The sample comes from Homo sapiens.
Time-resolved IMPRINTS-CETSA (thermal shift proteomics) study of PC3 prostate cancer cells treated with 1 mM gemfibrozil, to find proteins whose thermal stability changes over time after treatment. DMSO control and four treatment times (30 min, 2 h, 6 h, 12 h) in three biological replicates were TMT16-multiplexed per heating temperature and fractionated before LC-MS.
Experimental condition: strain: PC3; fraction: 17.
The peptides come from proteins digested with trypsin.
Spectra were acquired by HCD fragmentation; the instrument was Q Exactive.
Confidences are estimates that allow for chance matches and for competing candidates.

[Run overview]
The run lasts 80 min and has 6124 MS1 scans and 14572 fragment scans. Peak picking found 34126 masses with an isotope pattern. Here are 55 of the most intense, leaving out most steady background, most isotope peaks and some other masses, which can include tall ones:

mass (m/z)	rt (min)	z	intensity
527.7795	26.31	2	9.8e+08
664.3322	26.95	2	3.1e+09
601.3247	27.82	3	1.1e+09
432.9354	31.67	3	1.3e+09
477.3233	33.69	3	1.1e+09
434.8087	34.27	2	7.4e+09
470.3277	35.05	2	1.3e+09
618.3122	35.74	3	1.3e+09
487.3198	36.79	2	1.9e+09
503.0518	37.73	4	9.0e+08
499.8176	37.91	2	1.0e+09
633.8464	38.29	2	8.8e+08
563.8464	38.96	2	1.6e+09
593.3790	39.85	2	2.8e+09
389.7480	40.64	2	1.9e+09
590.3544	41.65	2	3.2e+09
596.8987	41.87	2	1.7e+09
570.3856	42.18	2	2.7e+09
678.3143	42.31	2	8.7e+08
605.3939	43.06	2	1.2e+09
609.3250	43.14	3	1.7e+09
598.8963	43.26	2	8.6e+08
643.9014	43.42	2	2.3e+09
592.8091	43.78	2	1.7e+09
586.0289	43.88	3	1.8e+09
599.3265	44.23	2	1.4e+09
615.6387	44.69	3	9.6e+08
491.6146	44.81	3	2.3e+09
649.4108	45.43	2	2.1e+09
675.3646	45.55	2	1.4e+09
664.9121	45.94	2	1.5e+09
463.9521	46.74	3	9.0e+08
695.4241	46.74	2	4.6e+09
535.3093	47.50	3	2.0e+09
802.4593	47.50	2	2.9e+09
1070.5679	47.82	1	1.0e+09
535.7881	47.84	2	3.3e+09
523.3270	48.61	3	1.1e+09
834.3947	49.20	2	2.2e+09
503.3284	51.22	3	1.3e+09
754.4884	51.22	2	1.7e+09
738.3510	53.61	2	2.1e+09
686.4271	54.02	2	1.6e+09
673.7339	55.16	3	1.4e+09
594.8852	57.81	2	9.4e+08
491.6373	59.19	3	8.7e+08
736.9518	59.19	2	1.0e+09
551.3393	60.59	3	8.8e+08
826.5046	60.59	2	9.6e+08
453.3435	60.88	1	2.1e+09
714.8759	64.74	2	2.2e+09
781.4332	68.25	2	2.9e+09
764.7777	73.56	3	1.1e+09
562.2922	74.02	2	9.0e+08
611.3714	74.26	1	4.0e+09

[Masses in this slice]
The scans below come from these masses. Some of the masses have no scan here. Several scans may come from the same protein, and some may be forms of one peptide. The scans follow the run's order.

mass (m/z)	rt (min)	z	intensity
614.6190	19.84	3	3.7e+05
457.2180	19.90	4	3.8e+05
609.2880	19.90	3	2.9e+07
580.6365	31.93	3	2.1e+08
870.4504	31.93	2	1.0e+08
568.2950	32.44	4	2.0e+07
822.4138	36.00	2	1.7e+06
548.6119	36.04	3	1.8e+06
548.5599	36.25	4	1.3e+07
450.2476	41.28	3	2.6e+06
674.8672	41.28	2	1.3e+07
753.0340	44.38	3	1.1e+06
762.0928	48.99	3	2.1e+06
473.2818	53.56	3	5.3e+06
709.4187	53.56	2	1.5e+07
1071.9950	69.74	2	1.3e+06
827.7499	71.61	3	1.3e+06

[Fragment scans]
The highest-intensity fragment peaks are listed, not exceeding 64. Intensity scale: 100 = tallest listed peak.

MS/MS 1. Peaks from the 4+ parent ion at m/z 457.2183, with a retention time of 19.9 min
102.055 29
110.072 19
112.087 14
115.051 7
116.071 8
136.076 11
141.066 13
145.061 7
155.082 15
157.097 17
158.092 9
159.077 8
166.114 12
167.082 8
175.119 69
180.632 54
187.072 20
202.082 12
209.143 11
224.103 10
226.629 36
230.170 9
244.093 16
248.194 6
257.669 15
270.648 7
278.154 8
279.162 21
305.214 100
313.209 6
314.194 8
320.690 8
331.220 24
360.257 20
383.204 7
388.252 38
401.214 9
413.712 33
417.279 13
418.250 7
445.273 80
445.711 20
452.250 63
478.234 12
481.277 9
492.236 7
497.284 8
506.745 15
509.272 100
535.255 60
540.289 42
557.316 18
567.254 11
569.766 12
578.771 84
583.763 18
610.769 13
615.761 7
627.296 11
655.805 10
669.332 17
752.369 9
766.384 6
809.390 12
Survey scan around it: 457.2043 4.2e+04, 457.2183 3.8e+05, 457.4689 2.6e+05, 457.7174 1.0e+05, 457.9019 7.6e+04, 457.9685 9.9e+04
Peaks accounted for: 305.214 [intact tag] | 509.272 [b2] | 578.771 [y11-CH4SO++] | 445.273 [b2-CH4SO] | 175.119 [y1] | 452.250 [b1] | 535.255 [y10-CH4SO++] | 540.289 [y4-NH3] | 413.712 [y7-CH4SO++] | 102.055 [immonium E] | 331.220 [y2] | 279.162 [y4++] | 445.711 [y7++] | 557.316 [y4] | 669.332 [y5-NH3] | 244.093 [int GGE] | 112.087 [immonium R-NH3] | 610.769 [y11++] | 202.082 [int SGG] | 166.114 [y2++] | 567.254 [y10++] | 158.092 [y1-NH3] | 481.277 [a2] | 314.194 [y2-NH3] | 270.648 [y4-NH3++] | 383.204 [int PER] | 313.209 [y2-H2O]
Proposed peptide: [+304.2071]-M[+15.9949]GPSGGEGM[+15.9949]EPERR [99%]
From: LIM and SH3 domain protein 1 (LASP1, Q14847)

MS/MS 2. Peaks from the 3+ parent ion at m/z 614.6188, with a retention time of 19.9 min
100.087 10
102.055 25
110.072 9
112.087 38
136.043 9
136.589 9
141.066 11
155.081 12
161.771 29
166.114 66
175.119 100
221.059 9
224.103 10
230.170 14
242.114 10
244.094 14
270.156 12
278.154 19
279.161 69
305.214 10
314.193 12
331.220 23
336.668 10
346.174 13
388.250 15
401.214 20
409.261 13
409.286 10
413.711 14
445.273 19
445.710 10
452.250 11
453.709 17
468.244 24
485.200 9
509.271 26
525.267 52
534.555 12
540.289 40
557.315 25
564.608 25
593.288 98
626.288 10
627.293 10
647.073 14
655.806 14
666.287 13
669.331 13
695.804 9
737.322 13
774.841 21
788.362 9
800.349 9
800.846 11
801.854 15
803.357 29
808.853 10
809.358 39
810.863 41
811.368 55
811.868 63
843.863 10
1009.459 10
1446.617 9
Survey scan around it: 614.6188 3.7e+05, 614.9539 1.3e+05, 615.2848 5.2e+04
Against scan 1, the neutral mass is about 15.99 Da heavier. The peaks in common include that scan's y1, y2, y2++, y4, y4++ and y7++. Moved by the same mass: scan 1's b1 to 468.244, b2 to 525.267.
Peaks accounted for: 175.119 [y1] | 593.288 [prec-CH4SO+++] | 279.161 [y4++] | 166.114 [y2++] | 525.267 [b2] | 540.289 [y4-NH3] | 112.087 [immonium R-NH3] | 557.315 [y4] | 102.055 [immonium E] | 468.244 [b1] | 331.220 [y2] | 413.711 [y7-CH4SO++] | 244.094 [int GGE] | 669.331 [y5-NH3] | 314.193 [y2-NH3] | 270.156 [y4-H2O++] | 445.710 [y7++] | 242.114 [int GPS] | 1009.459 [b8] | 224.103 [int GPS-H2O] | 305.214 [intact tag] | 485.200 [int PSGGEG]
Proposed peptide: [+304.2071]-M[+31.9898]GPSGGEGM[+15.9949]EPERR [90%]
From: LIM and SH3 domain protein 1 (LASP1, Q14847)

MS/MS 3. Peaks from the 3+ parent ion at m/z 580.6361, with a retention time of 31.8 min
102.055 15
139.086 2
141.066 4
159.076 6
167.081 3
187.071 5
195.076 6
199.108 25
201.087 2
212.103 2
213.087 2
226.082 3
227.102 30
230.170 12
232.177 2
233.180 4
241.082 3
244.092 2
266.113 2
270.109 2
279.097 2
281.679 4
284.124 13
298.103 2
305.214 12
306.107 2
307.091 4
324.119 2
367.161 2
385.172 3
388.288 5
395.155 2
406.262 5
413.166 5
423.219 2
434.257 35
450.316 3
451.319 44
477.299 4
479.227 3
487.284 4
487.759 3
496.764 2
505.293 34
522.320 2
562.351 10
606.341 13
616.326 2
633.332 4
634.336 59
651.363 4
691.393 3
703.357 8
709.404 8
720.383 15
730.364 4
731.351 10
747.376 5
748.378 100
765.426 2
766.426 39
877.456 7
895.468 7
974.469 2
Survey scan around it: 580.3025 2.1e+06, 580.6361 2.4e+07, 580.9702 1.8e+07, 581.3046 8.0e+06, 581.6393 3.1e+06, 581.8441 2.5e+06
Peaks accounted for: 748.378 [b4] | 634.336 [b3] | 451.319 [y1] | 766.426 [y4] | 434.257 [b1] | 505.293 [b2] | 227.102 [int PE] | 199.108 [int PE-CO] | 102.055 [immonium E] | 720.383 [a4] | 284.124 [int PEG] | 606.341 [a3] | 305.214 [intact tag] | 731.351 [b4-NH3] | 562.351 [y2-H2O] | 709.404 [y3] | 877.456 [y5-H2O] | 895.468 [y5] | 159.076 [int EG-CO] | 187.071 [int EG] | 406.262 [a1] | 413.166 [int PEGE] | 730.364 [b4-H2O] | 487.284 [b2-H2O] | 477.299 [a2] | 281.679 [y2-H2O++] | 226.082 [int EN-H2O] | 691.393 [y3-H2O] | 487.759 [y6-H2O++] | 496.764 [y6++] | 201.087 [int AE] | 266.113 [int PEG-H2O] | 212.103 [int NP] | 974.469 [b6] | 616.326 [b3-H2O] | 244.092 [int EN]
Proposed peptide: [+304.2071]-EAENPEGEEK[+304.2071] [99%]
From: Hepatoma-derived growth factor (HDGF, P51858)

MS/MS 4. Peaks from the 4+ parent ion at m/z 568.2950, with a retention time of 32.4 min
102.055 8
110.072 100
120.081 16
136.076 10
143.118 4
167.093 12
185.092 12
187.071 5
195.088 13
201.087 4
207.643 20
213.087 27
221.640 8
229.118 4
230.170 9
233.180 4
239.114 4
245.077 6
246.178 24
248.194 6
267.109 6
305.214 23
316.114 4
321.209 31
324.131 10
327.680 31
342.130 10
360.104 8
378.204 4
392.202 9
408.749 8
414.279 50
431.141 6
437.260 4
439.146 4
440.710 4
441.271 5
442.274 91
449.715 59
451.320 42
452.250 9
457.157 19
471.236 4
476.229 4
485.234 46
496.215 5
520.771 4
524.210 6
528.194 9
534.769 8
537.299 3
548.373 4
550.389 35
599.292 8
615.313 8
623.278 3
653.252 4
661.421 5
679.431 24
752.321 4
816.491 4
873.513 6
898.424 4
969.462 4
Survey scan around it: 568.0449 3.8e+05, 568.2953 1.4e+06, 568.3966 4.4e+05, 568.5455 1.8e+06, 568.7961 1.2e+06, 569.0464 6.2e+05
Peaks accounted for: 110.072 [immonium H] | 442.274 [b1] | 449.715 [b5++] | 414.279 [a1] | 485.234 [b6++] | 451.320 [y1] | 550.389 [y2] | 327.680 [b3++] | 213.087 [int PD] | 679.431 [y3] | 305.214 [intact tag] | 457.157 [int PDED] | 195.088 [int GH] | 185.092 [int PD-CO] | 167.093 [int GH-CO] | 342.130 [int PDE] | 324.131 [int EGH] | 392.202 [b4++] | 528.194 [int PDEDA] | 534.769 [b7++] | 360.104 [int DED] | 408.749 [y4++] | 102.055 [immonium E] | 599.292 [b8++] | 221.640 [b1++] | 245.077 [int DE] | 873.513 [y5] | 267.109 [int HE] | 431.141 [int DEDA] | 187.071 [int DA] | 661.421 [y3-H2O] | 969.462 [b6] | 316.114 [int EDA] | 201.087 [int EA] | 229.118 [int VE] | 816.491 [y4] | 437.260 [y5++] | 898.424 [b5] | 476.229 [b6-H2O++] | 440.710 [b5-H2O++] | 239.114 [int HE-CO] | 537.299 [y7++]
Proposed peptide: [+304.2071]-HPDEDAVEAEGHEVK[+304.2071] [99%]
From: Serine/threonine-protein phosphatase 4 regulatory subunit 2 (PPP4R2, Q9NY27)

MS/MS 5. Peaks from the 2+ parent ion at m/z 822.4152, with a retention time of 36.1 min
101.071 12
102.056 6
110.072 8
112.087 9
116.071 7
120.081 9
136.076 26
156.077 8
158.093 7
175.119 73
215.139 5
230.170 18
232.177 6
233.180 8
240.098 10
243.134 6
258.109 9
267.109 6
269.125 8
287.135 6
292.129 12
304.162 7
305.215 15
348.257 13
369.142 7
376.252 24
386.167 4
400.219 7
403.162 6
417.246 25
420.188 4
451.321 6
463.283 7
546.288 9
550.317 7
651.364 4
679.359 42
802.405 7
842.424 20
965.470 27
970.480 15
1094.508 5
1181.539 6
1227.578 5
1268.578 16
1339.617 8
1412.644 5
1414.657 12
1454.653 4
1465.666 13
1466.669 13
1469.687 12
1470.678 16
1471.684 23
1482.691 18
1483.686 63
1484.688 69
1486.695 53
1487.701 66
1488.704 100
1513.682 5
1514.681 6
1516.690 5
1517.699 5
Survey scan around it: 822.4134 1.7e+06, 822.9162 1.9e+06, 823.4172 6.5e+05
Peaks accounted for: 175.119 [y1] | 679.359 [b4] | 965.470 [y7] | 136.076 [immonium Y] | 417.246 [y3] | 376.252 [b1] | 842.424 [b5] | 1268.578 [y10] | 970.480 [b6] | 305.215 [intact tag] | 348.257 [a1] | 101.071 [immonium Q] | 546.288 [y4] | 112.087 [immonium R-NH3] | 158.093 [y1-NH3] | 802.405 [y6] | 304.162 [y2] | 550.317 [b3] | 463.283 [b2] | 400.219 [y3-NH3] | 287.135 [y2-NH3] | 102.056 [immonium E] | 1181.539 [y9] | 1094.508 [y8] | 1227.578 [b8] | 651.364 [a4] | 420.188 [int YQQ] | 386.167 [int QQE]
Proposed peptide: [+304.2071]-ASSEYQQELER [99%]
From: ATP synthase peripheral stalk subunit F6, mitochondrial (ATP5PF, P18859)

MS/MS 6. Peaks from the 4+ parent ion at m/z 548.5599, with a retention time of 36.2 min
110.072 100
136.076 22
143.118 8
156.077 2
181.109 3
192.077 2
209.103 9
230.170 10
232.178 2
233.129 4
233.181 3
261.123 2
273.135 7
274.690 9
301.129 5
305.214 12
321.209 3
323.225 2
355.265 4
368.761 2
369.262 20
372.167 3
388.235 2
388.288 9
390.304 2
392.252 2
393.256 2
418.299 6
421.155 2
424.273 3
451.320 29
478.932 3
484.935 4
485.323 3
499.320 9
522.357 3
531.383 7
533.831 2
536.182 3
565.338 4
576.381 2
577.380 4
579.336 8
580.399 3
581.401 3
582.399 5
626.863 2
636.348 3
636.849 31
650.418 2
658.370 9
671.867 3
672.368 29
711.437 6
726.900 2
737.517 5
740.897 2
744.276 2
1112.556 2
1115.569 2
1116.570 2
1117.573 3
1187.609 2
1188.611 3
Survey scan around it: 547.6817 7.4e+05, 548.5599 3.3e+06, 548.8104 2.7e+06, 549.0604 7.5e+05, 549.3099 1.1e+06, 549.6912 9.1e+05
Peaks accounted for: 110.072 [immonium H] | 636.849 [b5++] | 672.368 [b6++] | 451.320 [y1] | 136.076 [immonium Y] | 369.262 [b1++] | 305.214 [intact tag] | 209.103 [int AH] | 274.690 [y2++] | 499.320 [b3++] | 579.336 [b4++] | 273.135 [int HY-CO] | 711.437 [y3] | 737.517 [b1] | 301.129 [int HY] | 233.129 [int PY-CO] | 181.109 [int AH-CO] | 372.167 [int AHY] | 536.182 [int PYC[+57.0215]N[+0.9840]] | 261.123 [int PY] | 421.155 [int PYC[+57.0215]] | 744.276 [int PYC[+57.0215]N[+0.9840]AH] | 740.897 [b7++]
Proposed peptide: [+304.2071]-K[+304.2071]PYC[+57.0215]N[+0.9840]AHYPK[+304.2071] [98%]
From: LIM and SH3 domain protein 1 (LASP1, Q14847) (or a close relative)

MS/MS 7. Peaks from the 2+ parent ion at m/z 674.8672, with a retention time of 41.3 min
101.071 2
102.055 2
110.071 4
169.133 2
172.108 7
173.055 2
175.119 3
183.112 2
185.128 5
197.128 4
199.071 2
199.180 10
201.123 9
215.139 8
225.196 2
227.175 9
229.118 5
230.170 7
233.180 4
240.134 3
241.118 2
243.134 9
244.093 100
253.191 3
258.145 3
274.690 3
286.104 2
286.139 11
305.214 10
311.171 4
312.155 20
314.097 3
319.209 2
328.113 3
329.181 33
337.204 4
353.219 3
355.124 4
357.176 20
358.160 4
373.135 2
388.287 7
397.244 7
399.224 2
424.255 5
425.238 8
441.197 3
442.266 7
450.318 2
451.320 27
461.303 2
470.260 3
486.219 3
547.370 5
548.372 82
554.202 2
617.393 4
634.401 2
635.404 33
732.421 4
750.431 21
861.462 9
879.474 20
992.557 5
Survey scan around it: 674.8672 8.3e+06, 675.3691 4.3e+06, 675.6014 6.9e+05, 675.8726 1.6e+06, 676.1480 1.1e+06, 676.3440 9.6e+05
Peaks accounted for: 244.093 [b3] | 548.372 [y2] | 635.404 [y3] | 329.181 [a4] | 451.320 [y1] | 750.431 [y4] | 357.176 [b4] | 879.474 [y5] | 286.139 [int GDL] | 199.180 [int LL-CO] | 305.214 [intact tag] | 861.462 [y5-H2O] | 227.175 [int LL] | 201.123 [int DL-CO] | 243.134 [int LE] | 215.139 [int LE-CO] | 442.266 [a5] | 992.557 [y6] | 229.118 [int DL] | 732.421 [y4-H2O] | 358.160 [int LED] | 617.393 [y3-H2O] | 470.260 [b5] | 399.224 [int GDLL] | 101.071 [a2] | 102.055 [immonium E] | 173.055 [int GD]
Proposed peptide: AGDLLEDSPK[+304.2071] [99%]
From: Hepatoma-derived growth factor (HDGF, P51858)

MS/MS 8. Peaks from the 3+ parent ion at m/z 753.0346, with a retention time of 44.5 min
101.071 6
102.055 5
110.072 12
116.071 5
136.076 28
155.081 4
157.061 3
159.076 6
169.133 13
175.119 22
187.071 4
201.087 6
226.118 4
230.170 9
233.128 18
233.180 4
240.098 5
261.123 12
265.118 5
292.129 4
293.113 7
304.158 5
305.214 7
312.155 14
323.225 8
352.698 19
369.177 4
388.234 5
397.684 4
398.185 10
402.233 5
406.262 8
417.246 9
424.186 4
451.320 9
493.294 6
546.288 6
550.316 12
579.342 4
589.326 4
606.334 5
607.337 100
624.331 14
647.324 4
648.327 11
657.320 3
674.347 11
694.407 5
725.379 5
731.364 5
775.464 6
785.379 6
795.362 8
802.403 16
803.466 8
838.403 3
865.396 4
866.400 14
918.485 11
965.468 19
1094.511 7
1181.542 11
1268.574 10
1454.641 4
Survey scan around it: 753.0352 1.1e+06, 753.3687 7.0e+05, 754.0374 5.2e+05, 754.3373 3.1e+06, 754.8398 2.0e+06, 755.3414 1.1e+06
Compared with scan 5, this peptide measures about 613.27 Da heavier. Shared peaks include scan 5's y2, y3, y4, y6, y7, y8, y9 and y10.
Peaks accounted for: 607.337 [b4] | 136.076 [immonium Y] | 175.119 [y1] | 965.468 [y7] | 802.403 [y6] | 312.155 [int PVD] | 550.316 [b3] | 674.347 [y5] | 918.485 [b7] | 1181.542 [y9] | 1268.574 [y10] | 417.246 [y3] | 406.262 [b1] | 1094.511 [y8] | 305.214 [intact tag] | 293.113 [int EY] | 785.379 [y6-NH3] | 546.288 [y4] | 101.071 [immonium Q] | 159.076 [int AS] | 493.294 [b2] | 102.055 [immonium E] | 265.118 [int EY-CO] | 304.158 [y2] | 579.342 [a4] | 589.326 [b4-H2O] | 155.081 [int GP] | 1454.641 [y12] | 187.071 [int DA] | 292.129 [int YQ] | 369.177 [int GPVD] | 657.320 [y5-NH3]
Proposed peptide: [+304.2071]-TSGGPVDASSEYQQELER [99%]
From: ATP synthase peripheral stalk subunit F6, mitochondrial (ATP5PF, P18859)

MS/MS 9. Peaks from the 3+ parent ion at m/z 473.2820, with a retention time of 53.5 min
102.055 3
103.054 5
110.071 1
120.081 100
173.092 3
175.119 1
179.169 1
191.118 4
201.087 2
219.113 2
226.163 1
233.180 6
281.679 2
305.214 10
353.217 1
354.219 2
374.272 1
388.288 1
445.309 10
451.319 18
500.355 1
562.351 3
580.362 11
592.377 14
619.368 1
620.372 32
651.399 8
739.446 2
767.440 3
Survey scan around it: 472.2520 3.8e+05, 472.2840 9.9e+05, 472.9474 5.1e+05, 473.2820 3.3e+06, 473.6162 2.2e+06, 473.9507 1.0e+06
Peaks accounted for: 120.081 [immonium F] | 620.372 [b3] | 451.319 [y1] | 592.377 [a3] | 580.362 [y2] | 445.309 [a2] | 305.214 [intact tag] | 651.399 [y3] | 191.118 [int AF-CO] | 767.440 [b4] | 173.092 [int AE-CO] | 562.351 [y2-H2O] | 102.055 [immonium E] | 739.446 [a4] | 281.679 [y2-H2O++] | 201.087 [int AE] | 219.113 [int AF] | 374.272 [a1] | 226.163 [y1++]
Proposed peptide: [+304.2071]-PAFFAEK[+304.2071] [90%]
From: Annexin A1 (ANXA1, P04083)

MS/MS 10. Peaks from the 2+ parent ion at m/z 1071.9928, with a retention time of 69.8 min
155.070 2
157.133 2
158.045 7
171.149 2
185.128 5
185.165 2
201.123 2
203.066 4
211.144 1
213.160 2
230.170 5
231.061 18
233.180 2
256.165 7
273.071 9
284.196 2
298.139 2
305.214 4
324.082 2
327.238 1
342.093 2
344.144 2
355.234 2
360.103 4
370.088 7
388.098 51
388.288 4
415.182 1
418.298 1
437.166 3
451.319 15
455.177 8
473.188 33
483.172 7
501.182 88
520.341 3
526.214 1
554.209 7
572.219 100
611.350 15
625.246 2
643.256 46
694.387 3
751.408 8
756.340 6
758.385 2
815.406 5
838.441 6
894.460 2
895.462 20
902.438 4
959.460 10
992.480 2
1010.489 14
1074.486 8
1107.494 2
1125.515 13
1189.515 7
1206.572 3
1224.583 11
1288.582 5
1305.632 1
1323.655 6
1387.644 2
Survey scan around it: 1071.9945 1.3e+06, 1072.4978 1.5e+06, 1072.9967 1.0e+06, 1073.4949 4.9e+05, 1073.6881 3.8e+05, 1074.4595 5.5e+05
Peaks accounted for: none
Proposed peptide: unidentified

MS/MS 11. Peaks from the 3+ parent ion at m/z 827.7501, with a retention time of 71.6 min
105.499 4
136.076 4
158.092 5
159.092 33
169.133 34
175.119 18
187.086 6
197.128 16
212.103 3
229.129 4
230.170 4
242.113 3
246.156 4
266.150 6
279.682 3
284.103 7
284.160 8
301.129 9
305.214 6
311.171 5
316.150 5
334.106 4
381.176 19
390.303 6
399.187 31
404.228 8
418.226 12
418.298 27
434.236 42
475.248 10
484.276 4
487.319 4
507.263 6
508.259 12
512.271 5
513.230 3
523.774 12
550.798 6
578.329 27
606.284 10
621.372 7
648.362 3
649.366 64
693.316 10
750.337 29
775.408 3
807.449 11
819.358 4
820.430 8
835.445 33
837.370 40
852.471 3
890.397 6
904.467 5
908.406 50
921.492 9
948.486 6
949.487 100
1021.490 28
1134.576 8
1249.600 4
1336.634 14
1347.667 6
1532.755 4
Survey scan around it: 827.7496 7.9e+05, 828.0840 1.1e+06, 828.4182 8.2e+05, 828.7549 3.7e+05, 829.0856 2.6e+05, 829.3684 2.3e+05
Peaks accounted for: 949.487 [b5] | 649.366 [b3] | 908.406 [y10] | 434.236 [y4] | 837.370 [y9] | 169.133 [int PV-CO] | 835.445 [b4] | 159.092 [immonium W] | 399.187 [int PVSD] | 750.337 [y8] | 1021.490 [y11] | 578.329 [b2] | 418.298 [b1] | 175.119 [y1] | 197.128 [int PV] | 1336.634 [y14] | 807.449 [a4] | 693.316 [y7] | 606.284 [y6] | 921.492 [a5] | 301.129 [int WN] | 1134.576 [y12] | 284.160 [int PVS] | 621.372 [a3] | 390.303 [a1] | 266.150 [int PVS-H2O] | 890.397 [y10-H2O] | 1347.667 [b9] | 305.214 [intact tag] | 512.271 [int PVSDL] | 316.150 [int SDL] | 158.092 [y1-NH3] | 311.171 [int NPV] | 1249.600 [y13] | 229.129 [y2-NH3] | 1532.755 [y16] | 819.358 [y9-H2O] | 246.156 [y2] | 212.103 [int NP]
Proposed peptide: [+304.2071]-IC[+57.0215]AWNPVSDLLASGSGDSTAR [99%]
From: F-box-like/WD repeat-containing protein TBL1XR1 (TBL1XR1, Q9BZK7) (or a close relative)

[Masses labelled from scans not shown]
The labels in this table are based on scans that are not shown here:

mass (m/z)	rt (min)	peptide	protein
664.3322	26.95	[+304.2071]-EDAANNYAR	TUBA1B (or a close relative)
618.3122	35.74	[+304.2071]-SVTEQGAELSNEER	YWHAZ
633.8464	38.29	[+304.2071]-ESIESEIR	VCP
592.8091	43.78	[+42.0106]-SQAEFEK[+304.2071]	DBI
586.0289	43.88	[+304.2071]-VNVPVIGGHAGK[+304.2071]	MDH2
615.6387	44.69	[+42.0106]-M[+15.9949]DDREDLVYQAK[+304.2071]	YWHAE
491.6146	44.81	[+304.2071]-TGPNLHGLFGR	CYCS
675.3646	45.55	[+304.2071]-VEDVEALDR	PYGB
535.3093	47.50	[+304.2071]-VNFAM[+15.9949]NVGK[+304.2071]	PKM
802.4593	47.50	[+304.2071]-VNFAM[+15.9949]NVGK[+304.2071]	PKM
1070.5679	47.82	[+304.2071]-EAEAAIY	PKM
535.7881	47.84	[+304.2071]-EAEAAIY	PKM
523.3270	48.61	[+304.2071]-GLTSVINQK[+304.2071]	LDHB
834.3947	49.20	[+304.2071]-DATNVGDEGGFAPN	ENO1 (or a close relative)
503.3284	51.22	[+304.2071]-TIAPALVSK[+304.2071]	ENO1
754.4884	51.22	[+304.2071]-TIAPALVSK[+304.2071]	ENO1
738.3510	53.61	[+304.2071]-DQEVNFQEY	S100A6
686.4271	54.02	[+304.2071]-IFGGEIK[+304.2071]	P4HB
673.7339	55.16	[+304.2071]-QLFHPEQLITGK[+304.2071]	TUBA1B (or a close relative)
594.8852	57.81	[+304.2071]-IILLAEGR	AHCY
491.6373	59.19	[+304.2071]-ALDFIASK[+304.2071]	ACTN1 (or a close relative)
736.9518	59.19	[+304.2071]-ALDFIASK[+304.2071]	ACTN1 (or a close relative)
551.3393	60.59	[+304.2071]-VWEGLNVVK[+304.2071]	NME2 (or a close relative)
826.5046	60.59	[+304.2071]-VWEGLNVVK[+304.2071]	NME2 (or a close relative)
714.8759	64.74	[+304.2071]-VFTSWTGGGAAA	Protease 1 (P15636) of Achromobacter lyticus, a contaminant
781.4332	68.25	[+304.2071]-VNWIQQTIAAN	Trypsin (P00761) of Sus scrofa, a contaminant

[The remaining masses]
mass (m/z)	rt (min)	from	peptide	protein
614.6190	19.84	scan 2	[+304.2071]-M[+31.9898]GPSGGEGM[+15.9949]EPERR	LASP1
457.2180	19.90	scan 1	[+304.2071]-M[+15.9949]GPSGGEGM[+15.9949]EPERR	LASP1
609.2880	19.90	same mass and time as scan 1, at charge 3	[+304.2071]-M[+15.9949]GPSGGEGM[+15.9949]EPERR	LASP1
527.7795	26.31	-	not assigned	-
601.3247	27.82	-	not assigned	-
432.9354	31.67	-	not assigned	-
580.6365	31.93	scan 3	[+304.2071]-EAENPEGEEK[+304.2071]	HDGF
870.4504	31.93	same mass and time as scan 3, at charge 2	[+304.2071]-EAENPEGEEK[+304.2071]	HDGF
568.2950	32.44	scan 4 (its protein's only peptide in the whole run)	[+304.2071]-HPDEDAVEAEGHEVK[+304.2071]	PPP4R2 (rests on one peptide)
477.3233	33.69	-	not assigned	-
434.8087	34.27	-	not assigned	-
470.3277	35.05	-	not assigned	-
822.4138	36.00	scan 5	[+304.2071]-ASSEYQQELER	ATP5PF
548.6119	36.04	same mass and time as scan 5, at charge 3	[+304.2071]-ASSEYQQELER	ATP5PF
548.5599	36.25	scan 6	[+304.2071]-K[+304.2071]PYC[+57.0215]N[+0.9840]AHYPK[+304.2071]	LASP1 (or a close relative)
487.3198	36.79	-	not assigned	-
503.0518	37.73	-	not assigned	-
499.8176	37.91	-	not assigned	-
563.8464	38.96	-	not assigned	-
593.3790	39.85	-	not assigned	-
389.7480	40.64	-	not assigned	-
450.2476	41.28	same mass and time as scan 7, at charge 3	AGDLLEDSPK[+304.2071]	HDGF
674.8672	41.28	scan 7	AGDLLEDSPK[+304.2071]	HDGF
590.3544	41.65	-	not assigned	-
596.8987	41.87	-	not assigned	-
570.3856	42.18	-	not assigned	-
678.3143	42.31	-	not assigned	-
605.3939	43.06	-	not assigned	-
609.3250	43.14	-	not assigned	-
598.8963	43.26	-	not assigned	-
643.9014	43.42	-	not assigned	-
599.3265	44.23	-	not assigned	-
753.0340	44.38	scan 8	[+304.2071]-TSGGPVDASSEYQQELER	ATP5PF
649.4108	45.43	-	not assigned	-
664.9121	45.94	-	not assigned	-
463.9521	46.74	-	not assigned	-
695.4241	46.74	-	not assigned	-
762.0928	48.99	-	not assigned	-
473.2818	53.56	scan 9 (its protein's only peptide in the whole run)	[+304.2071]-PAFFAEK[+304.2071]	ANXA1 (rests on one peptide)
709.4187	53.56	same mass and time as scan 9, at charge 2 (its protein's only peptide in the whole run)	[+304.2071]-PAFFAEK[+304.2071]	ANXA1 (rests on one peptide)
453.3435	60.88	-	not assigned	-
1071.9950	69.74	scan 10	not assigned	-
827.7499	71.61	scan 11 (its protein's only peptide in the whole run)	[+304.2071]-IC[+57.0215]AWNPVSDLLASGSGDSTAR	TBL1XR1 (or a close relative) (rests on one peptide)
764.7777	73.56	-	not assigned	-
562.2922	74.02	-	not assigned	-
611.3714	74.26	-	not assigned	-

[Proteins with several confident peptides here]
- Scans 1, 2 and 6: 2 peptides of LIM and SH3 domain protein 1 (LASP1, Q14847). These scans cover residues 50-59 and 131-144 of its 261 residues. 1 of the peptides could also come from a close relative.
- Scans 3 and 7: 2 peptides of Hepatoma-derived growth factor (HDGF, P51858). These scans cover residues 158-167 and 171-180 of its 240 residues.
- Scans 5 and 8: 2 peptides of ATP synthase peripheral stalk subunit F6, mitochondrial (ATP5PF, P18859). These scans cover residues 56-73 of its 108 residues.